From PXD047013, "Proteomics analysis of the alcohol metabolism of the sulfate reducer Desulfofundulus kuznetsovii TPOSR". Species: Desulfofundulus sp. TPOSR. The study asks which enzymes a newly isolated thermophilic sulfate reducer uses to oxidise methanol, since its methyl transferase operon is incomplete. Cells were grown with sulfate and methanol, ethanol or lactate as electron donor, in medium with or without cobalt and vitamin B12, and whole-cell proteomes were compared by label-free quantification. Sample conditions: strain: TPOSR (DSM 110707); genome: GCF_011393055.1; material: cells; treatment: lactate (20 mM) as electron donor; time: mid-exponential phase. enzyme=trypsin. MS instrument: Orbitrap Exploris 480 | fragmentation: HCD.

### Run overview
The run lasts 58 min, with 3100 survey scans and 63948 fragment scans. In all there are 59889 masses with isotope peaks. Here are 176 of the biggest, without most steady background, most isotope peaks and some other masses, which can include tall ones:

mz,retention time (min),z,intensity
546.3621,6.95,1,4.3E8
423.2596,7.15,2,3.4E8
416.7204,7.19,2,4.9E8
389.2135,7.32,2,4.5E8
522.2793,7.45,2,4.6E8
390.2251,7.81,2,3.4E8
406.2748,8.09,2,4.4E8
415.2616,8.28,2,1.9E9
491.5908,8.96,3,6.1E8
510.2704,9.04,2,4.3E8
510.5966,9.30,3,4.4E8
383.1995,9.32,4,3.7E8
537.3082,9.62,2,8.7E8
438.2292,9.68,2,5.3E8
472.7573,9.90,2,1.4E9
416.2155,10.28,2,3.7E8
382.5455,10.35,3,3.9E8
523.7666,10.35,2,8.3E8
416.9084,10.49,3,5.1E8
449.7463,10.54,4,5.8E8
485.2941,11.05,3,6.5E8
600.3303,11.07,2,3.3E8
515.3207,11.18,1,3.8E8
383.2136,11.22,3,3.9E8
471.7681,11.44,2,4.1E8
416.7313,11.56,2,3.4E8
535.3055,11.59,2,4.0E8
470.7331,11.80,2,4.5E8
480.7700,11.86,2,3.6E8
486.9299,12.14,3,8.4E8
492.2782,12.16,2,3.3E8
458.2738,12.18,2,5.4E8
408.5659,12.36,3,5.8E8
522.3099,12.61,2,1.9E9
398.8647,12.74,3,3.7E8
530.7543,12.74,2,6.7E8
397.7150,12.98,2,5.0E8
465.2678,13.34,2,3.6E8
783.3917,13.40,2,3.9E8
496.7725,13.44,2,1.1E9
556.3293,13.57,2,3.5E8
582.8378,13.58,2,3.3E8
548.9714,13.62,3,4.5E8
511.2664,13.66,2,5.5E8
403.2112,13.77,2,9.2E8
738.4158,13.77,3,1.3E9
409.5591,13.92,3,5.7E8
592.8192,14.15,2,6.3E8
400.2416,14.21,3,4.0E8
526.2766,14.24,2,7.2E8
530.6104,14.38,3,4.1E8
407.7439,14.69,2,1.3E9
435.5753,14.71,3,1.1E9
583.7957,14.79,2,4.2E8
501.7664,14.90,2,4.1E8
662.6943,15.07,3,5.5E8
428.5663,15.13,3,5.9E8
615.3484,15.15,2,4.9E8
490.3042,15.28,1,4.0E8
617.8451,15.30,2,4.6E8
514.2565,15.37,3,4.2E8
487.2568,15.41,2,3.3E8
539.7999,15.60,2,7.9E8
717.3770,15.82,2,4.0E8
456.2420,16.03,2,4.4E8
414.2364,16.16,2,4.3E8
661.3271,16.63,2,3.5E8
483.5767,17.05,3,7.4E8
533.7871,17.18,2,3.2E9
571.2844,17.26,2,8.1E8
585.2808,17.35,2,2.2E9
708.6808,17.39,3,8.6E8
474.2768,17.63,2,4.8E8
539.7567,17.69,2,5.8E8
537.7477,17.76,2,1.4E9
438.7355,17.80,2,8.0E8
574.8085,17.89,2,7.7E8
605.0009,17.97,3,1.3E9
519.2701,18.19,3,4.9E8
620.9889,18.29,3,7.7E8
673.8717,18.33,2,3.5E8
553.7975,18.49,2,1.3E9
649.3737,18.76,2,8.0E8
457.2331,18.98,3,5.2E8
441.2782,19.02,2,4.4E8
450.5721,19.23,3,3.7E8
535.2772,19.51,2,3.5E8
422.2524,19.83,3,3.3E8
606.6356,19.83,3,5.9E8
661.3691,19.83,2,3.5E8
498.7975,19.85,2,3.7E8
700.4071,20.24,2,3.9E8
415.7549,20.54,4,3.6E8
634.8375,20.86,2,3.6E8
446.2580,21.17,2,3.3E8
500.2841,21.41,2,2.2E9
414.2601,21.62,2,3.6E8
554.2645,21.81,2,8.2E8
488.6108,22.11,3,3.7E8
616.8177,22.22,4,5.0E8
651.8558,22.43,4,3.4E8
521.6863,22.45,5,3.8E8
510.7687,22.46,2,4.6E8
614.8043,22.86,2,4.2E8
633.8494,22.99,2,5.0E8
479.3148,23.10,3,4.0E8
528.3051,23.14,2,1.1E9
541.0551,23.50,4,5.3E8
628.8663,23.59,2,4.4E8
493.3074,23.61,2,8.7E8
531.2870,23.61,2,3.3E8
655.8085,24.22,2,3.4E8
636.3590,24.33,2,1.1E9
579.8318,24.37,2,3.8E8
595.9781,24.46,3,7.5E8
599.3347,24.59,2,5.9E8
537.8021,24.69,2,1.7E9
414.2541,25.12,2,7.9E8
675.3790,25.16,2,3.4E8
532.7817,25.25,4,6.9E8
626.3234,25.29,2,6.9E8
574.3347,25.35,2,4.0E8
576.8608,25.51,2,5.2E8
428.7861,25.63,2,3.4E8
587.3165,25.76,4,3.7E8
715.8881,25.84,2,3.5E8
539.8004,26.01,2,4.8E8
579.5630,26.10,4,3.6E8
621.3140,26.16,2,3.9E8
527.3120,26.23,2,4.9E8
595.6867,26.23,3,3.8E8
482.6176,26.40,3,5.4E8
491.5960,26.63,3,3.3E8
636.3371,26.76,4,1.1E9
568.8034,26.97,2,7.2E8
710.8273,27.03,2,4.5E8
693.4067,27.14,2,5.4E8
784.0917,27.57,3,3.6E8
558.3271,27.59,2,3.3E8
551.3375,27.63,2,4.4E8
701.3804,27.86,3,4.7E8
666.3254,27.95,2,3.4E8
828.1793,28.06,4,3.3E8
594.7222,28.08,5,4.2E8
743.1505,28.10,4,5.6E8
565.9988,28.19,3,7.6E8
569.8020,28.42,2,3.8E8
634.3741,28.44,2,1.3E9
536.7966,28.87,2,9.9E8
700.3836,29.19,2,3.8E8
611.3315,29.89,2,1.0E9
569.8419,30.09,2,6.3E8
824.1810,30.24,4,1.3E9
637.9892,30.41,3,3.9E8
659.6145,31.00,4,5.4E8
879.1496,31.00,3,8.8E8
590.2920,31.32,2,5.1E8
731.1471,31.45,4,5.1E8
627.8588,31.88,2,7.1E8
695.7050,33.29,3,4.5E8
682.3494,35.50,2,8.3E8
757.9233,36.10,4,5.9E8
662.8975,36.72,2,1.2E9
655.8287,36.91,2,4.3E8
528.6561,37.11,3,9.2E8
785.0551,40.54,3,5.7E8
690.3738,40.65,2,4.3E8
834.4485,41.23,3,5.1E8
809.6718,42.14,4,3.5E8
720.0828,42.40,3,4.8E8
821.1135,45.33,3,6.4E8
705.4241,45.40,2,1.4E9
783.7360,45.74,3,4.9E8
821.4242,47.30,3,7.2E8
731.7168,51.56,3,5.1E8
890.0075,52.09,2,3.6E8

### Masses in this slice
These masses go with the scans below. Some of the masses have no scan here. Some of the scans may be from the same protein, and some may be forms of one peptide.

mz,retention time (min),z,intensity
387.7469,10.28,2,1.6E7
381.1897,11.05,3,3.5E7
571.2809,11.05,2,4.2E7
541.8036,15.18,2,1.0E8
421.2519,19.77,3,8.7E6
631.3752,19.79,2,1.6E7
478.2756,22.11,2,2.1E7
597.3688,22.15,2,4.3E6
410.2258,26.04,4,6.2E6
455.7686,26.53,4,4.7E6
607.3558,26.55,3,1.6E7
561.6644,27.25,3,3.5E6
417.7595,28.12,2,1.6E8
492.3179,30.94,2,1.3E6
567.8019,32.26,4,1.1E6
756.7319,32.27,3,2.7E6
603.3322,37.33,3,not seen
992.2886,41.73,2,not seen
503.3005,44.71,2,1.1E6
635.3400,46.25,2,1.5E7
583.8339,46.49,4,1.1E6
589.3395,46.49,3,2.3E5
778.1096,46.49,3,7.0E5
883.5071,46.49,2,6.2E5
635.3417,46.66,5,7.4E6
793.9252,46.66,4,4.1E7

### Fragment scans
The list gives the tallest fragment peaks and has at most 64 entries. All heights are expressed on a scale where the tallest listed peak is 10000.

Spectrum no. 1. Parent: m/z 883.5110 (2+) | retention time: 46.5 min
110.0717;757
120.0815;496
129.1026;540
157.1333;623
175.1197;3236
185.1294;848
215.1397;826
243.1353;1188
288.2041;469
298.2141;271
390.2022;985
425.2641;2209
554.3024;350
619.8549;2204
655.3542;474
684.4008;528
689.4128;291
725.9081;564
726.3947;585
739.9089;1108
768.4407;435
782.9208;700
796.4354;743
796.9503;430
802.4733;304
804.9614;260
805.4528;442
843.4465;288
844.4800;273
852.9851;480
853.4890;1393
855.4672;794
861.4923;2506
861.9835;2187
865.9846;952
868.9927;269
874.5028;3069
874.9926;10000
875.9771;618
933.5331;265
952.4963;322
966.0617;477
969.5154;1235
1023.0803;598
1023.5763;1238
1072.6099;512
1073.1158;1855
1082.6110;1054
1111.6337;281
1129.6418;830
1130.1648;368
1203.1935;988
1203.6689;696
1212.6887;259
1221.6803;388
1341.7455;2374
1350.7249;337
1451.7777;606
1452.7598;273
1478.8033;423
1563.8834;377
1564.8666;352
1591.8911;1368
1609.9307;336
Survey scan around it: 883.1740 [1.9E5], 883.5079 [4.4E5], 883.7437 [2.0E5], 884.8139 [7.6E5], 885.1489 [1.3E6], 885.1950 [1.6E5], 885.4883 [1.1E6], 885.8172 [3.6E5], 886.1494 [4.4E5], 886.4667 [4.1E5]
What it could be:
  AILTERINSLTEHLR | 90%
Source protein: Small ribosomal subunit protein uS15 (rpsO, A0A1M6B5L7, Desulfofundulus thermosubterraneus)
What each peak is:
110.0717 → imm H
157.1333 → a(2)
175.1197 → y(1)
185.1294 → b(2)
215.1397 → internal LT
288.2041 → y(2)
298.2141 → b(3)
425.2641 → y(3)
554.3024 → y(4)
619.8549 → y(10)^2
655.3542 → y(5)
684.4008 → b(6)
726.3947 → y(12)-17^2
739.9089 → b(13)^2
768.4407 → y(6)
782.9208 → y(13)-17^2
855.4672 → y(7)
874.5028 → p-18^2
874.9926 → p-17^2
952.4963 → y(8)-17
969.5154 → y(8)
1082.6110 → y(9)
1212.6887 → b(11)
1221.6803 → y(10)-17
1341.7455 → b(12)
1350.7249 → y(11)-17
1451.7777 → y(12)-17
1478.8033 → b(13)
1563.8834 → a(14)
1564.8666 → y(13)-17
1591.8911 → b(14)

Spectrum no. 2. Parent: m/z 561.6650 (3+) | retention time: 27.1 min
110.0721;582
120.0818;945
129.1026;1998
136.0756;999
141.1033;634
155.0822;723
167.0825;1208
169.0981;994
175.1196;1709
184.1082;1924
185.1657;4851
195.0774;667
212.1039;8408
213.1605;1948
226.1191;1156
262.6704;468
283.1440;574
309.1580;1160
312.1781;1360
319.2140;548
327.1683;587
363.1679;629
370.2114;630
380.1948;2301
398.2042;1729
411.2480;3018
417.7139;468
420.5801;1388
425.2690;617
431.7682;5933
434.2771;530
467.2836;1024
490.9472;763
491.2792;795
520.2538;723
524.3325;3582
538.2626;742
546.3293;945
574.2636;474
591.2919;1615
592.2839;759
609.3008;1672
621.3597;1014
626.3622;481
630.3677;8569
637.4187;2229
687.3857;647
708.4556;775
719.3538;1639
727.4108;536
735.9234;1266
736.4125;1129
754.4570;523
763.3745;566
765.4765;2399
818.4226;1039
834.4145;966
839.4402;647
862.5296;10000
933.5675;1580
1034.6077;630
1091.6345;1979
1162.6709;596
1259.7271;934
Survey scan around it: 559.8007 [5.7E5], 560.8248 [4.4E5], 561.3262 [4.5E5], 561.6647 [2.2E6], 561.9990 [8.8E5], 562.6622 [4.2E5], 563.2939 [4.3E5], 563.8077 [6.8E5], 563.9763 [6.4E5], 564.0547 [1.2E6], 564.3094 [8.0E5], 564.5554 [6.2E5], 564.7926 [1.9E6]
What it could be: no confident match

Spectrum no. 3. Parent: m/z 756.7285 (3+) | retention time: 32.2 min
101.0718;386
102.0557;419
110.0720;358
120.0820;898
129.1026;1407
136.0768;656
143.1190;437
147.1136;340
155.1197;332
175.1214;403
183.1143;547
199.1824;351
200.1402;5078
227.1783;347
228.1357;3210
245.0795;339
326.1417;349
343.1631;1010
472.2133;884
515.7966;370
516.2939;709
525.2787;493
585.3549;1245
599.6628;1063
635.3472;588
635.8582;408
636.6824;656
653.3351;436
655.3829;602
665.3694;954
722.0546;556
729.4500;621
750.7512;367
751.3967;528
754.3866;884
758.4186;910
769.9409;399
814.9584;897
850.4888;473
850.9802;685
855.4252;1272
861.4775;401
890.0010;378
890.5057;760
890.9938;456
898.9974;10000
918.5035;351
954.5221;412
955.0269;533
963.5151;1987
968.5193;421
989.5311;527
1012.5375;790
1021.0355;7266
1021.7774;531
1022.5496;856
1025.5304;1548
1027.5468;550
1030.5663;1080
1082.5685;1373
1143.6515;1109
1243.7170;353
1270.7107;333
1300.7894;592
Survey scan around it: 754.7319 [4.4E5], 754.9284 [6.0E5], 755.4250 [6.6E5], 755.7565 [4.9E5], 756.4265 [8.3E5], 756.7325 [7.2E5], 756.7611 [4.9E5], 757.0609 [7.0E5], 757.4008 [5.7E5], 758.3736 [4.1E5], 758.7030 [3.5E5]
What it could be:
  NLDEPALADRLAGAFEPQKGR | 90%
Source protein: Diadenylate cyclase (dacA, A0A1M6E4L7, Desulfofundulus thermosubterraneus)
What each peak is:
101.0718 → imm Q
102.0557 → imm E
120.0820 → imm F
175.1214 → y(1)
200.1402 → a(2)
228.1357 → b(2)
245.0795 → internal DE
326.1417 → b(3)-17
343.1631 → b(3)
472.2133 → b(4)
585.3549 → y(5)
665.3694 → y(12)^2
758.4186 → y(14)^2
814.9584 → y(15)^2
850.4888 → y(16)^2
861.4775 → y(7)
890.0010 → y(17)-18^2
890.5057 → y(17)-18^2 13C
898.9974 → y(17)^2
954.5221 → y(18)-18^2
955.0269 → y(18)-17^2
963.5151 → y(18)^2
989.5311 → y(9)
1012.5375 → y(19)-17^2
1021.0355 → y(19)^2

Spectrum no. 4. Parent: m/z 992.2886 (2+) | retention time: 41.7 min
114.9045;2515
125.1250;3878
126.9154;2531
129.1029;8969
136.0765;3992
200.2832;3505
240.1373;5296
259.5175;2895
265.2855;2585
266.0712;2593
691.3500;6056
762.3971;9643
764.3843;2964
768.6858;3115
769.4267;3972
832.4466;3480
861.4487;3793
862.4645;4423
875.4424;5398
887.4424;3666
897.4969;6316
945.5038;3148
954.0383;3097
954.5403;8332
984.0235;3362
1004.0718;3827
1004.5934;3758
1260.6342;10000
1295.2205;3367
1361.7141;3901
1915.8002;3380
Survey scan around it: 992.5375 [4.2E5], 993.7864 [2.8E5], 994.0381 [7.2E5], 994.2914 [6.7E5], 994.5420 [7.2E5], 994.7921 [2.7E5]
What it could be: no confident match

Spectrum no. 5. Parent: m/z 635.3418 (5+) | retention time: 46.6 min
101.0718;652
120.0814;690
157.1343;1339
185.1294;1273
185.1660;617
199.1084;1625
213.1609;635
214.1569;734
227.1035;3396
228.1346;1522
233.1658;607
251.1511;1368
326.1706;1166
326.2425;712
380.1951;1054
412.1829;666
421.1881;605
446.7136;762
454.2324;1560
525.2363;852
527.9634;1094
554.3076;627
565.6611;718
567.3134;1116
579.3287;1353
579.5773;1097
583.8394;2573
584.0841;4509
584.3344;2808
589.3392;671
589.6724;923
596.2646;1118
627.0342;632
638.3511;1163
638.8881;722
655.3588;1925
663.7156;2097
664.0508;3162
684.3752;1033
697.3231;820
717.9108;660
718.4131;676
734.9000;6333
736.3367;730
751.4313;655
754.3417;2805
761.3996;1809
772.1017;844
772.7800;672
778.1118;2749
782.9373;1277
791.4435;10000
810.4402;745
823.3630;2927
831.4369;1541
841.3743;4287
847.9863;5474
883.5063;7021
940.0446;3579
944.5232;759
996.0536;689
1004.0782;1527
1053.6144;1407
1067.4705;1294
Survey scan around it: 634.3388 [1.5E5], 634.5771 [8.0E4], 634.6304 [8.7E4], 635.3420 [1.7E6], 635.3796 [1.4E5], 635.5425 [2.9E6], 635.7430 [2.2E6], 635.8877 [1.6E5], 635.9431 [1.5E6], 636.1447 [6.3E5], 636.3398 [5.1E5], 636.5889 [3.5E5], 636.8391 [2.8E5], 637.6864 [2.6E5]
What it could be: none found

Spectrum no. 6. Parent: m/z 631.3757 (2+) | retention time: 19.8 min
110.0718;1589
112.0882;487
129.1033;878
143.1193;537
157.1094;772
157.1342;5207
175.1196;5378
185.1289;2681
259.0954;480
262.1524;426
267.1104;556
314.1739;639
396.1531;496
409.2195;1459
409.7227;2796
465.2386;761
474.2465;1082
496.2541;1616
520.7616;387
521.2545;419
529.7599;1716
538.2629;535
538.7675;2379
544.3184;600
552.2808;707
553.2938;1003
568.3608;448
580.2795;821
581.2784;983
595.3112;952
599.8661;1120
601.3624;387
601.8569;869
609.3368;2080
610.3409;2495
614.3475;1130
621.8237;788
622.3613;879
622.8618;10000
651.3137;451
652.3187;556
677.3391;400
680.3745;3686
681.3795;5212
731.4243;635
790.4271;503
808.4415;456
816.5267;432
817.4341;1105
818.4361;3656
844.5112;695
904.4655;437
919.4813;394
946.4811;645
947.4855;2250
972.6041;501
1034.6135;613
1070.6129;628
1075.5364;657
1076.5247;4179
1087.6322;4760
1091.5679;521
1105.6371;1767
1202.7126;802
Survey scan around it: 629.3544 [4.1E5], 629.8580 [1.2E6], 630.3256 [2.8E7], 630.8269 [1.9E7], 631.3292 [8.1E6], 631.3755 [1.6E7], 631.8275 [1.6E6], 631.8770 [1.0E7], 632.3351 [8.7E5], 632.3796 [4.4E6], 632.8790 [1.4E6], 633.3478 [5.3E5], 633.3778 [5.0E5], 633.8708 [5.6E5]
What it could be:
  RALLNYLKDR | 99%
Source protein: Small ribosomal subunit protein uS15 (rpsO, A0A1M6B5L7, Desulfofundulus thermosubterraneus)
What each peak is:
112.0882 → imm R-17
157.1094 → y(1)-18
175.1196 → y(1)
544.3184 → b(9)^2
568.3608 → b(5)
622.3613 → p-18^2
622.8618 → p-17^2
731.4243 → b(6)
790.4271 → y(6)-18
808.4415 → y(6)
844.5112 → b(7)
972.6041 → b(8)
1034.6135 → y(8)
1070.6129 → b(9)-17
1087.6322 → b(9)
1105.6371 → y(9)

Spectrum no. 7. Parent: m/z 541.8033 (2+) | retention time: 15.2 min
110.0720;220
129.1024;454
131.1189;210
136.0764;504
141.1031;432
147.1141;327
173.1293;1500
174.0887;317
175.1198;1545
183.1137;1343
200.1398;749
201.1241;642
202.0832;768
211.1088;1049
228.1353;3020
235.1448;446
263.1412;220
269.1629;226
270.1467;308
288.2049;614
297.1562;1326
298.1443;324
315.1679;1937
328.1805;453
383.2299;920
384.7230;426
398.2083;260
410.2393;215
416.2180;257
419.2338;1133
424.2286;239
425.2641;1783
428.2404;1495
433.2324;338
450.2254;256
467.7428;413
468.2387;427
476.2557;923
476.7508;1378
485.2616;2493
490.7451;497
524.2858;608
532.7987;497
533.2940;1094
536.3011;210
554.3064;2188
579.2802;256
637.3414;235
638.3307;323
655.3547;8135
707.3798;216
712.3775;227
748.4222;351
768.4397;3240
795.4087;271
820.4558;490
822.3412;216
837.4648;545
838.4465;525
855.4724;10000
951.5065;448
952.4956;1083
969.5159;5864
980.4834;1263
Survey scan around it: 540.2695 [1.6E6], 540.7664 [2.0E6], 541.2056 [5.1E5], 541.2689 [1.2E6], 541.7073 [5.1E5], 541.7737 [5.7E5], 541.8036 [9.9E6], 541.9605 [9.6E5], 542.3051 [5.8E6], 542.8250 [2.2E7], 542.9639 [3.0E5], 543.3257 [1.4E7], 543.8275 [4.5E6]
Against scan 1, this peptide measures about 683.42 Da lighter. Shared peaks include scan 1's y(1), y(2), y(3), y(4), y(5), y(6), y(7) and y(8). Moved by the same mass, divided by the ion's charge: scan 1's b(13)^2 to 398.2083 (b(7)^2 here).
What it could be:
  INSLTEHLR | 99%
Source protein: Small ribosomal subunit protein uS15 (rpsO, A0A1M6B5L7, Desulfofundulus thermosubterraneus)
What each peak is:
110.0720 → imm H
173.1293 → internal SL-28
174.0887 → internal NS-28
175.1198 → y(1)
183.1137 → internal SL-18
200.1398 → a(2)
201.1241 → internal SL
202.0832 → internal NS
211.1088 → b(2)-17
228.1353 → b(2)
288.2049 → y(2)
297.1562 → b(3)-18
298.1443 → b(3)-17
315.1679 → b(3)
328.1805 → y(5)^2
384.7230 → y(6)^2
398.2083 → b(7)^2
410.2393 → b(4)-18
419.2338 → y(7)-18^2
425.2641 → y(3)
428.2404 → y(7)^2
476.2557 → y(8)-18^2
476.7508 → y(8)-17^2
485.2616 → y(8)^2
532.7987 → p-18^2
533.2940 → p-17^2
536.3011 → y(4)-18
554.3064 → y(4)
637.3414 → y(5)-18
638.3307 → y(5)-17
655.3547 → y(5)
768.4397 → y(6)
795.4087 → b(7)
837.4648 → y(7)-18
838.4465 → y(7)-17
855.4724 → y(7)
951.5065 → y(8)-18
952.4956 → y(8)-17
969.5159 → y(8)
Probably mixed in: VYLKYGPDK (2+, m/z 541.80): y(1) 147.1141, b(2) 263.1412, y(4) 416.2180, y(5) 579.2802, y(6) 707.3798, y(7) 820.4558

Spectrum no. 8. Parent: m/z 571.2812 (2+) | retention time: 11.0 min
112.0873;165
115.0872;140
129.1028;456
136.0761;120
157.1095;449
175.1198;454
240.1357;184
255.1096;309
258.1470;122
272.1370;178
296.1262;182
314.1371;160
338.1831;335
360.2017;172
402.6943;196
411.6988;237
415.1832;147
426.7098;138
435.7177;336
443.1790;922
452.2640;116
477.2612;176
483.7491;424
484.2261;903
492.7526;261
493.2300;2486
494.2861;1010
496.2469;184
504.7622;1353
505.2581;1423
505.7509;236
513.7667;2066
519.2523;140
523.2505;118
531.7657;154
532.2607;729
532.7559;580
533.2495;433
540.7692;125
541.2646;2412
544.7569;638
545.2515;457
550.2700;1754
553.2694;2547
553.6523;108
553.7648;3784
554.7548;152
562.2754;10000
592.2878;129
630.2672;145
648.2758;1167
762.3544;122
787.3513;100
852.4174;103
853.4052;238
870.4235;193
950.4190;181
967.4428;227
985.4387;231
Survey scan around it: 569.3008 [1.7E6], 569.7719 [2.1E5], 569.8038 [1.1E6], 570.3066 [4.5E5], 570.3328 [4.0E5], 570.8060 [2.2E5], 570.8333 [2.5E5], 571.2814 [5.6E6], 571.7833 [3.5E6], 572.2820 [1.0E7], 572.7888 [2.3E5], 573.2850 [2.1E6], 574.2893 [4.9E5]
What it could be:
  DRNFDRYR | 99%
Source protein: Small ribosomal subunit protein uS15 (rpsO, A0A1M6B5L7, Desulfofundulus thermosubterraneus)
What each peak is:
112.0873 → imm R-17
136.0761 → imm Y
157.1095 → y(1)-18
175.1198 → y(1)
255.1096 → b(2)-17
272.1370 → b(2)
338.1831 → y(2)
402.6943 → b(6)^2
426.7098 → y(6)-18^2
435.7177 → y(6)^2
477.2612 → y(3)-17
484.2261 → b(7)^2
494.2861 → y(3)
504.7622 → y(7)-18^2
505.2581 → y(7)-17^2
513.7667 → y(7)^2
533.2495 → b(4)
562.2754 → p-18^2
592.2878 → y(4)-17
630.2672 → b(5)-18
648.2758 → b(5)
787.3513 → b(6)-17
852.4174 → y(6)-18
853.4052 → y(6)-17
870.4235 → y(6)
950.4190 → b(7)-17
967.4428 → b(7)

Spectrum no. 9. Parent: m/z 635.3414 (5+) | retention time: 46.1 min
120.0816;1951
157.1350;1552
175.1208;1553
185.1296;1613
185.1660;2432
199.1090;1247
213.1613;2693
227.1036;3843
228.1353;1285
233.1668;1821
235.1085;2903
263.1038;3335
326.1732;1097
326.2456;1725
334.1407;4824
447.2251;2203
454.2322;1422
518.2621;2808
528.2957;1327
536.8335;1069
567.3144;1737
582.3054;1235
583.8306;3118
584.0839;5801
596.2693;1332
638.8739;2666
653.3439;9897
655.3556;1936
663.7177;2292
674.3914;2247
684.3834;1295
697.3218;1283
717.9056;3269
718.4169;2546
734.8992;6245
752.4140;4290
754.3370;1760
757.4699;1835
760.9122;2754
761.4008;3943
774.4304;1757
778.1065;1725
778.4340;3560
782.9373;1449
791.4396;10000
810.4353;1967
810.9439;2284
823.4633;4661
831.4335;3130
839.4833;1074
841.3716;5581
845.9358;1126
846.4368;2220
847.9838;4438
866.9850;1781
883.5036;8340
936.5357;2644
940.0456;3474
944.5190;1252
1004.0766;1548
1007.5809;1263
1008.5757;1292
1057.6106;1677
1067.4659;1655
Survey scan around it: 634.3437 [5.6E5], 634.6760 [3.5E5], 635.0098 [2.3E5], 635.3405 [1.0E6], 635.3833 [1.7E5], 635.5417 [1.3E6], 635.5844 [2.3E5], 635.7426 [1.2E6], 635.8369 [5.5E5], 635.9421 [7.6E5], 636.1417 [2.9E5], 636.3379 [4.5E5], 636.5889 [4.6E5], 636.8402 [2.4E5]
What it could be: unassigned

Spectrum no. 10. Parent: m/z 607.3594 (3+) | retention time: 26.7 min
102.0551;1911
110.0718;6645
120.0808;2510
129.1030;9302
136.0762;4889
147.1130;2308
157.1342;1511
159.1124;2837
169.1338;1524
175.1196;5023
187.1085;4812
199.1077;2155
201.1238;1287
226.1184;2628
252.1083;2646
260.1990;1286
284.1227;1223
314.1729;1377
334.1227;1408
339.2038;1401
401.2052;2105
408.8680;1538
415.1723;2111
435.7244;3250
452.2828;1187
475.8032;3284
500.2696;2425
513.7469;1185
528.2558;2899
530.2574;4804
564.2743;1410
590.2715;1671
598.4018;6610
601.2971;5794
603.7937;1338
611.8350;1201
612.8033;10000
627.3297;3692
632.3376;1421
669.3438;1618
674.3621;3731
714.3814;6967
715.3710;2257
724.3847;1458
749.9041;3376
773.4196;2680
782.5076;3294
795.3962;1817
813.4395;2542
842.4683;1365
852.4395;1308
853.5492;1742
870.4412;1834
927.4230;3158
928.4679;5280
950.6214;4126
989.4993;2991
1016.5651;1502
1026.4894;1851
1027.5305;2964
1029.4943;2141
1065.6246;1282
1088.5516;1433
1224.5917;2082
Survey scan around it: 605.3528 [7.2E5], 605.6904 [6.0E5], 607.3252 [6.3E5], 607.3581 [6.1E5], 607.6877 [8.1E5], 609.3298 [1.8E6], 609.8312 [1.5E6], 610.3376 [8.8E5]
What it could be:
  HNYLVKDPAALPQIIK | 90%
Source protein: Acetolactate synthase (SAMN02745219_01101, A0A1M6E5D1, Desulfofundulus thermosubterraneus)
What each peak is:
110.0718 → imm H
129.1030 → y(1)-18
136.0762 → imm Y
147.1130 → y(1)
252.1083 → b(2)
260.1990 → y(2)
284.1227 → internal DPA
339.2038 → internal LPQ
415.1723 → b(3)
435.7244 → b(7)^2
452.2828 → internal LPQI
475.8032 → y(9)^2
528.2558 → b(4)
598.4018 → y(5)
611.8350 → b(11)^2
627.3297 → b(5)
715.3710 → b(13)-18^2
724.3847 → b(13)^2
782.5076 → y(7)
852.4395 → b(7)-18
853.5492 → y(8)
870.4412 → b(7)
950.6214 → y(9)
1065.6246 → y(10)

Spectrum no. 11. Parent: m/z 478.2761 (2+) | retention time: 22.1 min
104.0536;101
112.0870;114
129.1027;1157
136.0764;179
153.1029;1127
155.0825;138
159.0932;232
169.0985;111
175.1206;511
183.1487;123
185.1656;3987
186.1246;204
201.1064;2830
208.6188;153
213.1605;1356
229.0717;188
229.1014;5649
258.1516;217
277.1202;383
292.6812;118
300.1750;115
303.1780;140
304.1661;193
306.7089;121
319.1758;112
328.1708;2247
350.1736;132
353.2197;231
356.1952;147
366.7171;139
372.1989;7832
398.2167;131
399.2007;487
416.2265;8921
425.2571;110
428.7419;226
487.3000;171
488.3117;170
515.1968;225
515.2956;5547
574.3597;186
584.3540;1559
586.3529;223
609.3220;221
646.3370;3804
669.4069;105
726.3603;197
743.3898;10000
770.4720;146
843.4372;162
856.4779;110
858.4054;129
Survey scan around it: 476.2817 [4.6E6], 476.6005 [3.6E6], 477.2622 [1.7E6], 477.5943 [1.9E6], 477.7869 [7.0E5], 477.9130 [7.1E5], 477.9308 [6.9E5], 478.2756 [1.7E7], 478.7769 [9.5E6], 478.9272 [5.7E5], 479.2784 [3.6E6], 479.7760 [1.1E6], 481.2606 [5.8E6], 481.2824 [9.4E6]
What it could be:
  VLPMVPSGR | 99%
Source protein: Acetolactate synthase (SAMN02745219_01101, A0A1M6E5D1, Desulfofundulus thermosubterraneus)
What each peak is:
104.0536 → imm M
112.0870 → imm R-17
175.1206 → y(1)
185.1656 → a(2)
201.1064 → internal PM-28
208.6188 → y(4)^2
213.1605 → b(2)
229.1014 → internal PM
258.1516 → y(5)^2
319.1758 → y(3)
328.1708 → internal PMV
372.1989 → y(7)^2
398.2167 → y(4)-18
399.2007 → y(4)-17
416.2265 → y(4)
428.7419 → y(8)^2
515.2956 → y(5)
646.3370 → y(6)
726.3603 → y(7)-17
743.3898 → y(7)
856.4779 → y(8)

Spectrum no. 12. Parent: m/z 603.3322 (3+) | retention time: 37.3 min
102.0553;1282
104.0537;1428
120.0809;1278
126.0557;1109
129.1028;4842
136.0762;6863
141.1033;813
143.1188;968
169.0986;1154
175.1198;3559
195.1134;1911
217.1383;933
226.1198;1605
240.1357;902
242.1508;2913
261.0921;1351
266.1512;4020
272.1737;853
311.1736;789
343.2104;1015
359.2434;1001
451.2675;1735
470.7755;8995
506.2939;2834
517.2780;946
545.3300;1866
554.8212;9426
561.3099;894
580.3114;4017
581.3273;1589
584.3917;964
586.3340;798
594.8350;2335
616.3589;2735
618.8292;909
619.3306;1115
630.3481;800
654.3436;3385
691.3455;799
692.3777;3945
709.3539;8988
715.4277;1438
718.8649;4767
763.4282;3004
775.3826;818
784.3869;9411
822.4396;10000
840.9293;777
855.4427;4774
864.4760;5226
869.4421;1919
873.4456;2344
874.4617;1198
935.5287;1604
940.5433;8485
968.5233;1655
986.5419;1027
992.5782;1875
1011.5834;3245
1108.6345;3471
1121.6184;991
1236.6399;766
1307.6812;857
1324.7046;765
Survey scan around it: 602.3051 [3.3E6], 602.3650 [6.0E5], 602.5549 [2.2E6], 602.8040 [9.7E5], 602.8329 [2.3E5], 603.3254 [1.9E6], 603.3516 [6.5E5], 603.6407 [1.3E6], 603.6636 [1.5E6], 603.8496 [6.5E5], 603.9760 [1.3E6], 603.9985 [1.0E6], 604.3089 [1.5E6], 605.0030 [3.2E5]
What it could be:
  EGGLKPQYIIEELYR | 90%
Source protein: Acetolactate synthase (SAMN02745219_01101, A0A1M6E5D1, Desulfofundulus thermosubterraneus)
What each peak is:
102.0553 → a(1)
136.0762 → imm Y
175.1198 → y(1)
451.2675 → y(3)
517.2780 → internal KPQY
580.3114 → y(4)
691.3455 → y(5)-18
692.3777 → b(7)-18
709.3539 → y(5)
822.4396 → y(6)
855.4427 → b(8)-18
873.4456 → b(8)
935.5287 → y(7)
968.5233 → b(9)-18
986.5419 → b(9)

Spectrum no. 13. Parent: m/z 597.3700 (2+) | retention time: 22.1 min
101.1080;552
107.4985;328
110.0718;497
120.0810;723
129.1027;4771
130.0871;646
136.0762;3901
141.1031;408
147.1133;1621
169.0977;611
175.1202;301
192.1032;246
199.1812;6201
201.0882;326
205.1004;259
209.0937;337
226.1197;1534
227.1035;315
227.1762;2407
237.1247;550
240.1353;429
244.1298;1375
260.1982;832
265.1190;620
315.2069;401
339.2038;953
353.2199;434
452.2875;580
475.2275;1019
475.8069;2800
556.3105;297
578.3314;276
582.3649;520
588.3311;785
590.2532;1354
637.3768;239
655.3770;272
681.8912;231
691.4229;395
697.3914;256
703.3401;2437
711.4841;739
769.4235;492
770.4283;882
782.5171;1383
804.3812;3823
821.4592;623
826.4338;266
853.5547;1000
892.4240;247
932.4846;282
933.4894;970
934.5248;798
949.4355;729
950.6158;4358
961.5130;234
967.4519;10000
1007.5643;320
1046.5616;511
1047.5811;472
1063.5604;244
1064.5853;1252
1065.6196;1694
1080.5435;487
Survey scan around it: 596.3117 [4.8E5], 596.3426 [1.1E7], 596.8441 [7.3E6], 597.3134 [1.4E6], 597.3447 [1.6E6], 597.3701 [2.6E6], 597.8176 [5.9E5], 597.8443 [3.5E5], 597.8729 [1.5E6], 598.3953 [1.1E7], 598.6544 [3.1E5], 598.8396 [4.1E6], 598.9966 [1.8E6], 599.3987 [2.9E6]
Against scan 10, the neutral mass is about 626.33 Da lighter. The peaks in common include scan 10's y(1), y(2), y(7), y(8), y(9) and y(9)^2.
What it could be:
  KDPAALPQIIK | 99%
Source protein: Acetolactate synthase (SAMN02745219_01101, A0A1M6E5D1, Desulfofundulus thermosubterraneus)
What each peak is:
101.1080 → a(1)
129.1027 → y(1)-18
130.0871 → y(1)-17
147.1133 → y(1)
226.1197 → b(2)-18
227.1035 → b(2)-17
240.1353 → internal PAA
244.1298 → b(2)
260.1982 → y(2)
339.2038 → internal LPQ
353.2199 → internal PAAL
452.2875 → internal LPQI
475.8069 → y(9)^2
578.3314 → b(6)-18
711.4841 → y(6)
782.5171 → y(7)
821.4592 → b(8)
853.5547 → y(8)
950.6158 → y(9)

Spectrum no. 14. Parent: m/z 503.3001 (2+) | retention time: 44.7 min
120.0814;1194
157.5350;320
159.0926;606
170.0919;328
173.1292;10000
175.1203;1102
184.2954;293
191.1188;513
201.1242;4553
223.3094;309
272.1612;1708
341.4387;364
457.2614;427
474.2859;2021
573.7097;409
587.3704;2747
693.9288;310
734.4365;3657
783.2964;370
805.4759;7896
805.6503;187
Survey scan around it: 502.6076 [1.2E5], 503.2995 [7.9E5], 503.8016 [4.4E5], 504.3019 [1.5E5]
What it could be:
  SLAFLWLR | 99%
Source protein: Diadenylate cyclase (dacA, A0A1M6E4L7, Desulfofundulus thermosubterraneus)
What each peak is:
120.0814 → imm F
159.0926 → imm W
173.1292 → a(2)
175.1203 → y(1)
201.1242 → b(2)
272.1612 → b(3)
457.2614 → y(3)-17
474.2859 → y(3)
587.3704 → y(4)
734.4365 → y(5)
805.4759 → y(6)

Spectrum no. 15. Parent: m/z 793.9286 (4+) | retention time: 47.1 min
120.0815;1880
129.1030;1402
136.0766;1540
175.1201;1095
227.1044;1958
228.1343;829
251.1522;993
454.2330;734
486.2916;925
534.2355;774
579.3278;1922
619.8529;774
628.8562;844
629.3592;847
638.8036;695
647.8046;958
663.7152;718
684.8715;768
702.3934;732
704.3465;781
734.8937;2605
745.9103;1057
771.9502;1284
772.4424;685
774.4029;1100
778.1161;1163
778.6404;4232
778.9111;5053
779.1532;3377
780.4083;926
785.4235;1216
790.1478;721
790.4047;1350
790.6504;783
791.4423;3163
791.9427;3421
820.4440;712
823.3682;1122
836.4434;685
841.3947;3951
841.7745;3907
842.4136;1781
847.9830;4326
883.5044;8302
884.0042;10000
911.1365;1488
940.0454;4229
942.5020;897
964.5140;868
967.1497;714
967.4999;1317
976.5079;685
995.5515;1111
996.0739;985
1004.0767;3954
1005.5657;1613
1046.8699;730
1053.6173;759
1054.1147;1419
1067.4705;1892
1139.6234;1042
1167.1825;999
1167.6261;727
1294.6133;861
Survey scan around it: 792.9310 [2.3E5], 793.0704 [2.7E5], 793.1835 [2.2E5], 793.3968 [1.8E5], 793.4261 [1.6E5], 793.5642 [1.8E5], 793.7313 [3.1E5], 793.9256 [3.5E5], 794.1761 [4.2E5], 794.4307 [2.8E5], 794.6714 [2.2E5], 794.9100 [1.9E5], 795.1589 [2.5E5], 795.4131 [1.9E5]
What it could be: no confident match

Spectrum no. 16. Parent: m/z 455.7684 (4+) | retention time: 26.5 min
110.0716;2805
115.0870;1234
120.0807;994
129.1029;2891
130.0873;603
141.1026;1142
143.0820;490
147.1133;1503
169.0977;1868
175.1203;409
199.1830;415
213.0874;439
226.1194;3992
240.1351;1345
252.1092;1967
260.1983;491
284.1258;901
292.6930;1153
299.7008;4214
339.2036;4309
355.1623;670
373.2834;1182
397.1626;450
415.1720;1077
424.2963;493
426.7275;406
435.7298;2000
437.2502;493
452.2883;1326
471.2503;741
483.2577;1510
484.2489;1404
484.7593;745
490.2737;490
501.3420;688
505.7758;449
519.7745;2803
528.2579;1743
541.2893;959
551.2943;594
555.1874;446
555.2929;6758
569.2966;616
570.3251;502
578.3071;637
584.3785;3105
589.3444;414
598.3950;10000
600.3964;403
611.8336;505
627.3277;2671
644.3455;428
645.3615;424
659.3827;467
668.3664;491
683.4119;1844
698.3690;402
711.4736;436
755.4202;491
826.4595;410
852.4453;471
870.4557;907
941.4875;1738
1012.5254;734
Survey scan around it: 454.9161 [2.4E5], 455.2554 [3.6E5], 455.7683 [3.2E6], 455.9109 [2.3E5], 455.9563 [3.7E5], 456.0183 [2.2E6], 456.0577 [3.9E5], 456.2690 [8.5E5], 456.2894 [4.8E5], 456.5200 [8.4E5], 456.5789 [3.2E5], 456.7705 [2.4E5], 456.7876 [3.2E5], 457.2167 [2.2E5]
The same neutral mass as scan 10, in a different charge state and at about the same time. Recurring here: scan 10's b(4), b(5), b(7), b(7)^2, b(11)^2, y(1), y(2) and y(5).
What it could be:
  HNYLVKDPAALPQIIK | 99%
Source protein: Acetolactate synthase (SAMN02745219_01101, A0A1M6E5D1, Desulfofundulus thermosubterraneus)
What each peak is:
110.0716 → imm H
115.0870 → internal AA-28
129.1029 → y(1)-18
130.0873 → y(1)-17
141.1026 → internal PA-28
143.0820 → internal AA
147.1133 → y(1)
169.0977 → internal PA
213.0874 → internal DP
226.1194 → internal PQ
240.1351 → internal PAA
252.1092 → b(2)
260.1983 → y(2)
284.1258 → internal DPA
299.7008 → y(5)^2
339.2036 → internal LPQ
355.1623 → internal DPAA
373.2834 → y(3)
397.1626 → b(3)-18
415.1720 → b(3)
426.7275 → b(7)-18^2
435.7298 → b(7)^2
452.2883 → internal LPQI
483.2577 → b(13)^3
484.2489 → b(8)^2
501.3420 → y(4)
519.7745 → b(9)^2
528.2579 → b(4)
555.2929 → b(10)^2
598.3950 → y(5)
611.8336 → b(11)^2
627.3277 → b(5)
711.4736 → y(6)
755.4202 → b(6)
852.4453 → b(7)-18
870.4557 → b(7)

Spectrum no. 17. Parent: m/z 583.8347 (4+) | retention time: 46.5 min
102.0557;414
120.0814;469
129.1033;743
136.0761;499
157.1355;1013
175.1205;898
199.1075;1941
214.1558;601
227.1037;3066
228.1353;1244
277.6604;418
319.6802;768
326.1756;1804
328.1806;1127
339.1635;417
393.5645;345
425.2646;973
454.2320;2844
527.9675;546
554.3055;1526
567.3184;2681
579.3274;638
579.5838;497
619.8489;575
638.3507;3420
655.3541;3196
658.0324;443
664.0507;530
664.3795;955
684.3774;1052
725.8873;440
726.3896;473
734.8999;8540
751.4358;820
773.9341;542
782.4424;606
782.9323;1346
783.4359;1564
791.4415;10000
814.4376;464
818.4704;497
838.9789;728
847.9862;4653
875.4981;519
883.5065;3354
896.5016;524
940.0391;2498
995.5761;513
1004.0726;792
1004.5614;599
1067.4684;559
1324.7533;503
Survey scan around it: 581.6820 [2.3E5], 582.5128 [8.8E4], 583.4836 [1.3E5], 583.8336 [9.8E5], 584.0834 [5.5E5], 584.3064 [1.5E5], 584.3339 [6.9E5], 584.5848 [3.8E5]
Relative to scan 1, the neutral mass is about 566.30 Da heavier. The two peak together, so the shorter may have broken off the longer in the ion source. Recurring here: scan 1's y(1), y(3), y(4), y(5) and y(10)^2. Moved by the same mass: scan 1's b(2) to 751.4358 (b(7) here).
What it could be:
  PEVQIAILTERINSLTEHLR | 99%
Source protein: a variant or close relative of Small ribosomal subunit protein uS15 (rpsO, A0A1M6B5L7, Desulfofundulus thermosubterraneus)
What each peak is:
102.0557 → imm E
175.1205 → y(1)
199.1075 → a(2)
227.1037 → b(2)
228.1353 → internal VQ
277.6604 → y(4)^2
326.1756 → b(3)
328.1806 → y(5)^2
425.2646 → y(3)
454.2320 → b(4)
527.9675 → y(13)^3
554.3055 → y(4)
567.3184 → b(5)
579.3274 → p-18^4
579.5838 → p-17^4
619.8489 → y(10)^2
638.3507 → b(6)
655.3541 → y(5)
684.3774 → y(11)^2
725.8873 → y(12)-18^2
726.3896 → y(12)-17^2
734.8999 → y(12)^2
751.4358 → b(7)
773.9341 → b(14)-18^2
782.4424 → y(13)-18^2
782.9323 → b(14)^2
783.4359 → b(14)^2 13C
791.4415 → y(13)^2
838.9789 → y(14)-18^2
847.9862 → y(14)^2
883.5065 → y(15)^2
940.0391 → y(16)^2
995.5761 → y(17)-17^2
1004.0726 → y(17)^2

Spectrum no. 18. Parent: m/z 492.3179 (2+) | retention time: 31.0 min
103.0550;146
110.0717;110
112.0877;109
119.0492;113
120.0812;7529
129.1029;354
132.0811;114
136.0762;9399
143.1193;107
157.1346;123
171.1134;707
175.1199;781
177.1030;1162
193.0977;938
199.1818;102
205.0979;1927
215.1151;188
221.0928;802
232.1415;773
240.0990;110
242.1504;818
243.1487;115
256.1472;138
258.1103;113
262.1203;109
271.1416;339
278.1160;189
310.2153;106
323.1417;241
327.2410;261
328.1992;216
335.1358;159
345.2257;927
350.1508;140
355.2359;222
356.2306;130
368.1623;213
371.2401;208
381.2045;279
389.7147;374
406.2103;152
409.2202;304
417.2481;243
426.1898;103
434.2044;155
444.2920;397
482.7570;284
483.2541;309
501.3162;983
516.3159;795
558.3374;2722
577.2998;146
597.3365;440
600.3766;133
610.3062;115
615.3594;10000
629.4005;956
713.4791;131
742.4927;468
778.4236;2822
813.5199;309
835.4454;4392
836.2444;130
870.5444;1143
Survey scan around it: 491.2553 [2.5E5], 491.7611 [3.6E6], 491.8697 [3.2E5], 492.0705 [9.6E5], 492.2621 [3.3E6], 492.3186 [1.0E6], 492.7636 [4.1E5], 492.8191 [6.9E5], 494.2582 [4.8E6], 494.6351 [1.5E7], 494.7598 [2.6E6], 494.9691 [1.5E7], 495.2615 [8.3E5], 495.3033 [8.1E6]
What it could be:
  IGALIVLER | 90%
Source protein: Diadenylate cyclase (dacA, A0A1M6E4L7, Desulfofundulus thermosubterraneus)
What each peak is:
112.0877 → imm R-17
143.1193 → a(2)
171.1134 → b(2)
175.1199 → y(1)
242.1504 → b(3)
327.2410 → a(4)
355.2359 → b(4)
417.2481 → y(3)
516.3159 → y(4)
629.4005 → y(5)
813.5199 → y(7)
870.5444 → y(8)

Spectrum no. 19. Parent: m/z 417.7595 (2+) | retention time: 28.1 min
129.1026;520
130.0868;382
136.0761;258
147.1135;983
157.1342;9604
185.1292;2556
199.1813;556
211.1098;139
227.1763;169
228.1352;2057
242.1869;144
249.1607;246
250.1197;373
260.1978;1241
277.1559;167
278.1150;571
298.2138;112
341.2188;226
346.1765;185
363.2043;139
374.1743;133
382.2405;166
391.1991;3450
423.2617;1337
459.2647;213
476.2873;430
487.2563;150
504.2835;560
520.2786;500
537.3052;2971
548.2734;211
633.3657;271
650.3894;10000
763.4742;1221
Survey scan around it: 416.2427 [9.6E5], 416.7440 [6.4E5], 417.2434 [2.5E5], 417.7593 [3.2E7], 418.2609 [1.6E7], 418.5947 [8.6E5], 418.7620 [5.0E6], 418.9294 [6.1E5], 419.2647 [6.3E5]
What it could be:
  ALLNYLK | 70%
  AIINYLK | 25%
The I/L forms fit the peaks equally well.
Source protein: Small ribosomal subunit protein uS15 (rpsO, A0A1M6B5L7, Desulfofundulus thermosubterraneus)
What each peak is under the best match:
129.1026 → y(1)-18
130.0868 → y(1)-17
136.0761 → imm Y
147.1135 → y(1)
157.1342 → a(2)
185.1292 → b(2)
199.1813 → internal LL-28
227.1763 → internal LL
228.1352 → internal LN
242.1869 → y(2)-18
249.1607 → internal YL-28
250.1197 → internal NY-28
260.1978 → y(2)
277.1559 → internal YL
278.1150 → internal NY
298.2138 → b(3)
341.2188 → internal LLN
382.2405 → y(6)^2
391.1991 → internal LNY
423.2617 → y(3)
504.2835 → internal LLNY
520.2786 → y(4)-17
537.3052 → y(4)
633.3657 → y(5)-17
650.3894 → y(5)
763.4742 → y(6)

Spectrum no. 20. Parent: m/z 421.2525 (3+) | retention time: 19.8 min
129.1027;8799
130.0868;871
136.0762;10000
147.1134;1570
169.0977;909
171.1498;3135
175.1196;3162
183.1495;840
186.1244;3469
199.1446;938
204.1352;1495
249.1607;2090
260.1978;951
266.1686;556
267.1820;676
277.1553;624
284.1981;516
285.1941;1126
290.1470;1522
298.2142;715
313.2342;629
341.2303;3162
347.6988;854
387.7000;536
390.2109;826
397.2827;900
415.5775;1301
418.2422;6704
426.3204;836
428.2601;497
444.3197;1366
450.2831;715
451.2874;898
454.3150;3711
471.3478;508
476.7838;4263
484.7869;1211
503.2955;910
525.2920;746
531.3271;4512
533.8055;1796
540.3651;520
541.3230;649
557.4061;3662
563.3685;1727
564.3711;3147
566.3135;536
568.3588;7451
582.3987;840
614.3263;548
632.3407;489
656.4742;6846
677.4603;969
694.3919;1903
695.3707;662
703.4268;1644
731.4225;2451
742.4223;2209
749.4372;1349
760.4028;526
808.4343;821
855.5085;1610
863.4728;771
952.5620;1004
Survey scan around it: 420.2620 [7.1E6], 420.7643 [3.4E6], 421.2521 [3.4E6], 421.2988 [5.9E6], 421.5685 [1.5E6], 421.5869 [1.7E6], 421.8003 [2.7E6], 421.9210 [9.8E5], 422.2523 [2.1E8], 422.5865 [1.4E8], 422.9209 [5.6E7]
The same neutral mass as scan 6, in a different charge state and at about the same time. Shared peaks include scan 6's b(5), b(6), y(1) and y(6).
What it could be:
  RALLNYLKDR | 99%
Source protein: Small ribosomal subunit protein uS15 (rpsO, A0A1M6B5L7, Desulfofundulus thermosubterraneus)
What each peak is:
136.0762 → imm Y
175.1196 → y(1)
266.1686 → y(4)^2
290.1470 → y(2)
298.2142 → internal ALL
313.2342 → a(3)
341.2303 → b(3)
347.6988 → y(5)^2
415.5775 → p-17^3
418.2422 → y(3)
426.3204 → a(4)
454.3150 → b(4)
531.3271 → y(4)
540.3651 → a(5)
568.3588 → b(5)
694.3919 → y(5)
703.4268 → a(6)
731.4225 → b(6)
808.4343 → y(6)

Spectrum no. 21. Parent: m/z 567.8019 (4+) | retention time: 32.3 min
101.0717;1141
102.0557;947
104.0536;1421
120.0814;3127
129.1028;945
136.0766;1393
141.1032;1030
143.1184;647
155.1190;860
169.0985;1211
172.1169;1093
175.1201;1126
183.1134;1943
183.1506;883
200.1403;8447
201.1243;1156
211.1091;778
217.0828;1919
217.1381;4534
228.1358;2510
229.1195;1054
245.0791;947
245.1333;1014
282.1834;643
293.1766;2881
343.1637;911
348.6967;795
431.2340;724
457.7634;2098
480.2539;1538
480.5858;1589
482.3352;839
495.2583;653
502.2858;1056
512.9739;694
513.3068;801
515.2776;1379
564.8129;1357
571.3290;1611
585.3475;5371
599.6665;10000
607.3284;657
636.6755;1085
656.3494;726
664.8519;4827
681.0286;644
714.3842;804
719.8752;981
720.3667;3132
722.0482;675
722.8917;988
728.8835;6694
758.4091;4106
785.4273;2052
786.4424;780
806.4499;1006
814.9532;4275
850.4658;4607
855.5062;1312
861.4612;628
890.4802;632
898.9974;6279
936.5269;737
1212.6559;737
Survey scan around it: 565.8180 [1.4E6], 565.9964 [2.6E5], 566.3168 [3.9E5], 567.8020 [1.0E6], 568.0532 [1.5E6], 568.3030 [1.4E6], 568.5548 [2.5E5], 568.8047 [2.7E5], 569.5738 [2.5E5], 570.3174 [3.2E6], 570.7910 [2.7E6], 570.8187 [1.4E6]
The same neutral mass as scan 3, in a different charge state and at about the same time. The peaks in common include that scan's b(2), b(3), y(1), y(5), y(7), y(14)^2, y(15)^2 and y(17)^2.
What it could be:
  NLDEPALADRLAGAFEPQKGR | 99%
Source protein: Diadenylate cyclase (dacA, A0A1M6E4L7, Desulfofundulus thermosubterraneus)
What each peak is:
101.0717 → imm Q
102.0557 → imm E
120.0814 → imm F
141.1032 → internal PA-28
169.0985 → internal PA
175.1201 → y(1)
200.1403 → a(2)
201.1243 → internal LD-28
211.1091 → b(2)-17
217.0828 → internal DE-28
228.1358 → b(2)
229.1195 → internal LD
245.0791 → internal DE
282.1834 → internal PAL
293.1766 → y(5)^2
343.1637 → b(3)
348.6967 → y(6)-18^2
431.2340 → y(7)^2
495.2583 → y(9)^2
585.3475 → y(5)
599.6665 → y(17)^3
681.0286 → y(19)^3
714.3842 → y(6)
722.8917 → y(13)^2
758.4091 → y(14)^2
806.4499 → y(15)-17^2
814.9532 → y(15)^2
850.4658 → y(16)^2
861.4612 → y(7)
890.4802 → y(17)-17^2
898.9974 → y(17)^2

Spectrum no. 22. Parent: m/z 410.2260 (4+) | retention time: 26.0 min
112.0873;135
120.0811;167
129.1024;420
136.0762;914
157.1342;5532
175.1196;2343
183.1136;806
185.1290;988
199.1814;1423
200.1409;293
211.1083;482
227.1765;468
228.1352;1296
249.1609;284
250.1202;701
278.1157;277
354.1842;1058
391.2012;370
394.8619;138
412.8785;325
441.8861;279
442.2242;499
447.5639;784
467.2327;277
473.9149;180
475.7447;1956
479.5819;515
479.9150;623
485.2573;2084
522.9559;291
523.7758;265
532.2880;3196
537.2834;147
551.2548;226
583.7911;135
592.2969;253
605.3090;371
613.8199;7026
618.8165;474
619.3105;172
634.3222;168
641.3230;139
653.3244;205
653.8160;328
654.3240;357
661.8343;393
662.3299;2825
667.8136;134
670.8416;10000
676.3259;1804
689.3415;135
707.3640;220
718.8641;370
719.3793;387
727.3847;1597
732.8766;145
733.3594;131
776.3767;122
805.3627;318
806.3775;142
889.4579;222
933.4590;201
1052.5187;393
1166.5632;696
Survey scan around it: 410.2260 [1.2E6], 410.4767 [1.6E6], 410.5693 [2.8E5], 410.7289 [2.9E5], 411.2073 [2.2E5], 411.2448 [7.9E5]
What it could be:
  ALLNYLKDRNFDR | 99%
Source protein: Small ribosomal subunit protein uS15 (rpsO, A0A1M6B5L7, Desulfofundulus thermosubterraneus)
What each peak is:
112.0873 → imm R-17
120.0811 → imm F
136.0762 → imm Y
157.1342 → a(2)
175.1196 → y(1)
185.1290 → b(2)
199.1814 → internal LL-28
200.1409 → internal LN-28
227.1765 → internal LL
228.1352 → internal LN
250.1202 → internal NY-28
278.1157 → internal NY
354.1842 → y(5)^2
391.2012 → internal LNY
447.5639 → y(10)^3
467.2327 → y(7)-17^2
475.7447 → y(7)^2
485.2573 → y(11)^3
522.9559 → y(12)^3
523.7758 → y(8)-17^2
532.2880 → y(8)^2
551.2548 → y(4)
605.3090 → y(9)-17^2
613.8199 → y(9)^2
661.8343 → y(10)-18^2
662.3299 → y(10)-17^2
670.8416 → y(10)^2
707.3640 → y(5)
718.8641 → y(11)-17^2
727.3847 → y(11)^2
805.3627 → y(6)-17
933.4590 → y(7)-17

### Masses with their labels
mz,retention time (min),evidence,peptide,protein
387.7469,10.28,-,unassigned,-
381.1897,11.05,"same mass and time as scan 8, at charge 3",DRNFDRYR,rpsO
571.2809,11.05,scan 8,DRNFDRYR,rpsO
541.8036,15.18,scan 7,INSLTEHLR,rpsO
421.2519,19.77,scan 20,RALLNYLKDR,rpsO
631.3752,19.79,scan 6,RALLNYLKDR,rpsO
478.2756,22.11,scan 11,VLPMVPSGR,Acetolactate synthase (A0A1M6E5D1)
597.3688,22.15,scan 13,KDPAALPQIIK,Acetolactate synthase (A0A1M6E5D1)
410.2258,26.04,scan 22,ALLNYLKDRNFDR,rpsO
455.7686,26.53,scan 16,HNYLVKDPAALPQIIK,Acetolactate synthase (A0A1M6E5D1)
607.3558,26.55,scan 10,HNYLVKDPAALPQIIK,Acetolactate synthase (A0A1M6E5D1)
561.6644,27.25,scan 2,unassigned,-
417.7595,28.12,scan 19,ALLNYLK (I or L uncertain),rpsO
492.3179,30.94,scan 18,IGALIVLER,dacA
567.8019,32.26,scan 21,NLDEPALADRLAGAFEPQKGR,dacA
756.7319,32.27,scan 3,NLDEPALADRLAGAFEPQKGR,dacA
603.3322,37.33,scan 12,EGGLKPQYIIEELYR,Acetolactate synthase (A0A1M6E5D1)
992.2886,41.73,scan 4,unassigned,-
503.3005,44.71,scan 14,SLAFLWLR,dacA
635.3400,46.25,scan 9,unassigned,-
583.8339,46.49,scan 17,PEVQIAILTERINSLTEHLR,a variant or close relative of rpsO
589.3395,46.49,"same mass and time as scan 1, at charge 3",AILTERINSLTEHLR,rpsO
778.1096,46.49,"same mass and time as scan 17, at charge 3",PEVQIAILTERINSLTEHLR,a variant or close relative of rpsO
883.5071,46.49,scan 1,AILTERINSLTEHLR,rpsO
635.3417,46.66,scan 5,unassigned,-
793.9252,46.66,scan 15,unassigned,-

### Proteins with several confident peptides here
- Scans 1, 6, 7, 8, 17, 19, 20 and 22: 7 peptides of Small ribosomal subunit protein uS15 (rpsO, A0A1M6B5L7, Desulfofundulus thermosubterraneus) or of its close relatives.
- Scans 3, 14, 18 and 21: 3 peptides of Diadenylate cyclase (dacA, A0A1M6E4L7, Desulfofundulus thermosubterraneus). These scans cover residues 132-140 and 243-271 of its 273 residues.
- Scans 10, 11, 12, 13 and 16: 4 peptides of Acetolactate synthase (SAMN02745219_01101, A0A1M6E5D1, Desulfofundulus thermosubterraneus). These scans cover residues 126-141, 357-371 and 538-546 of its 554 residues.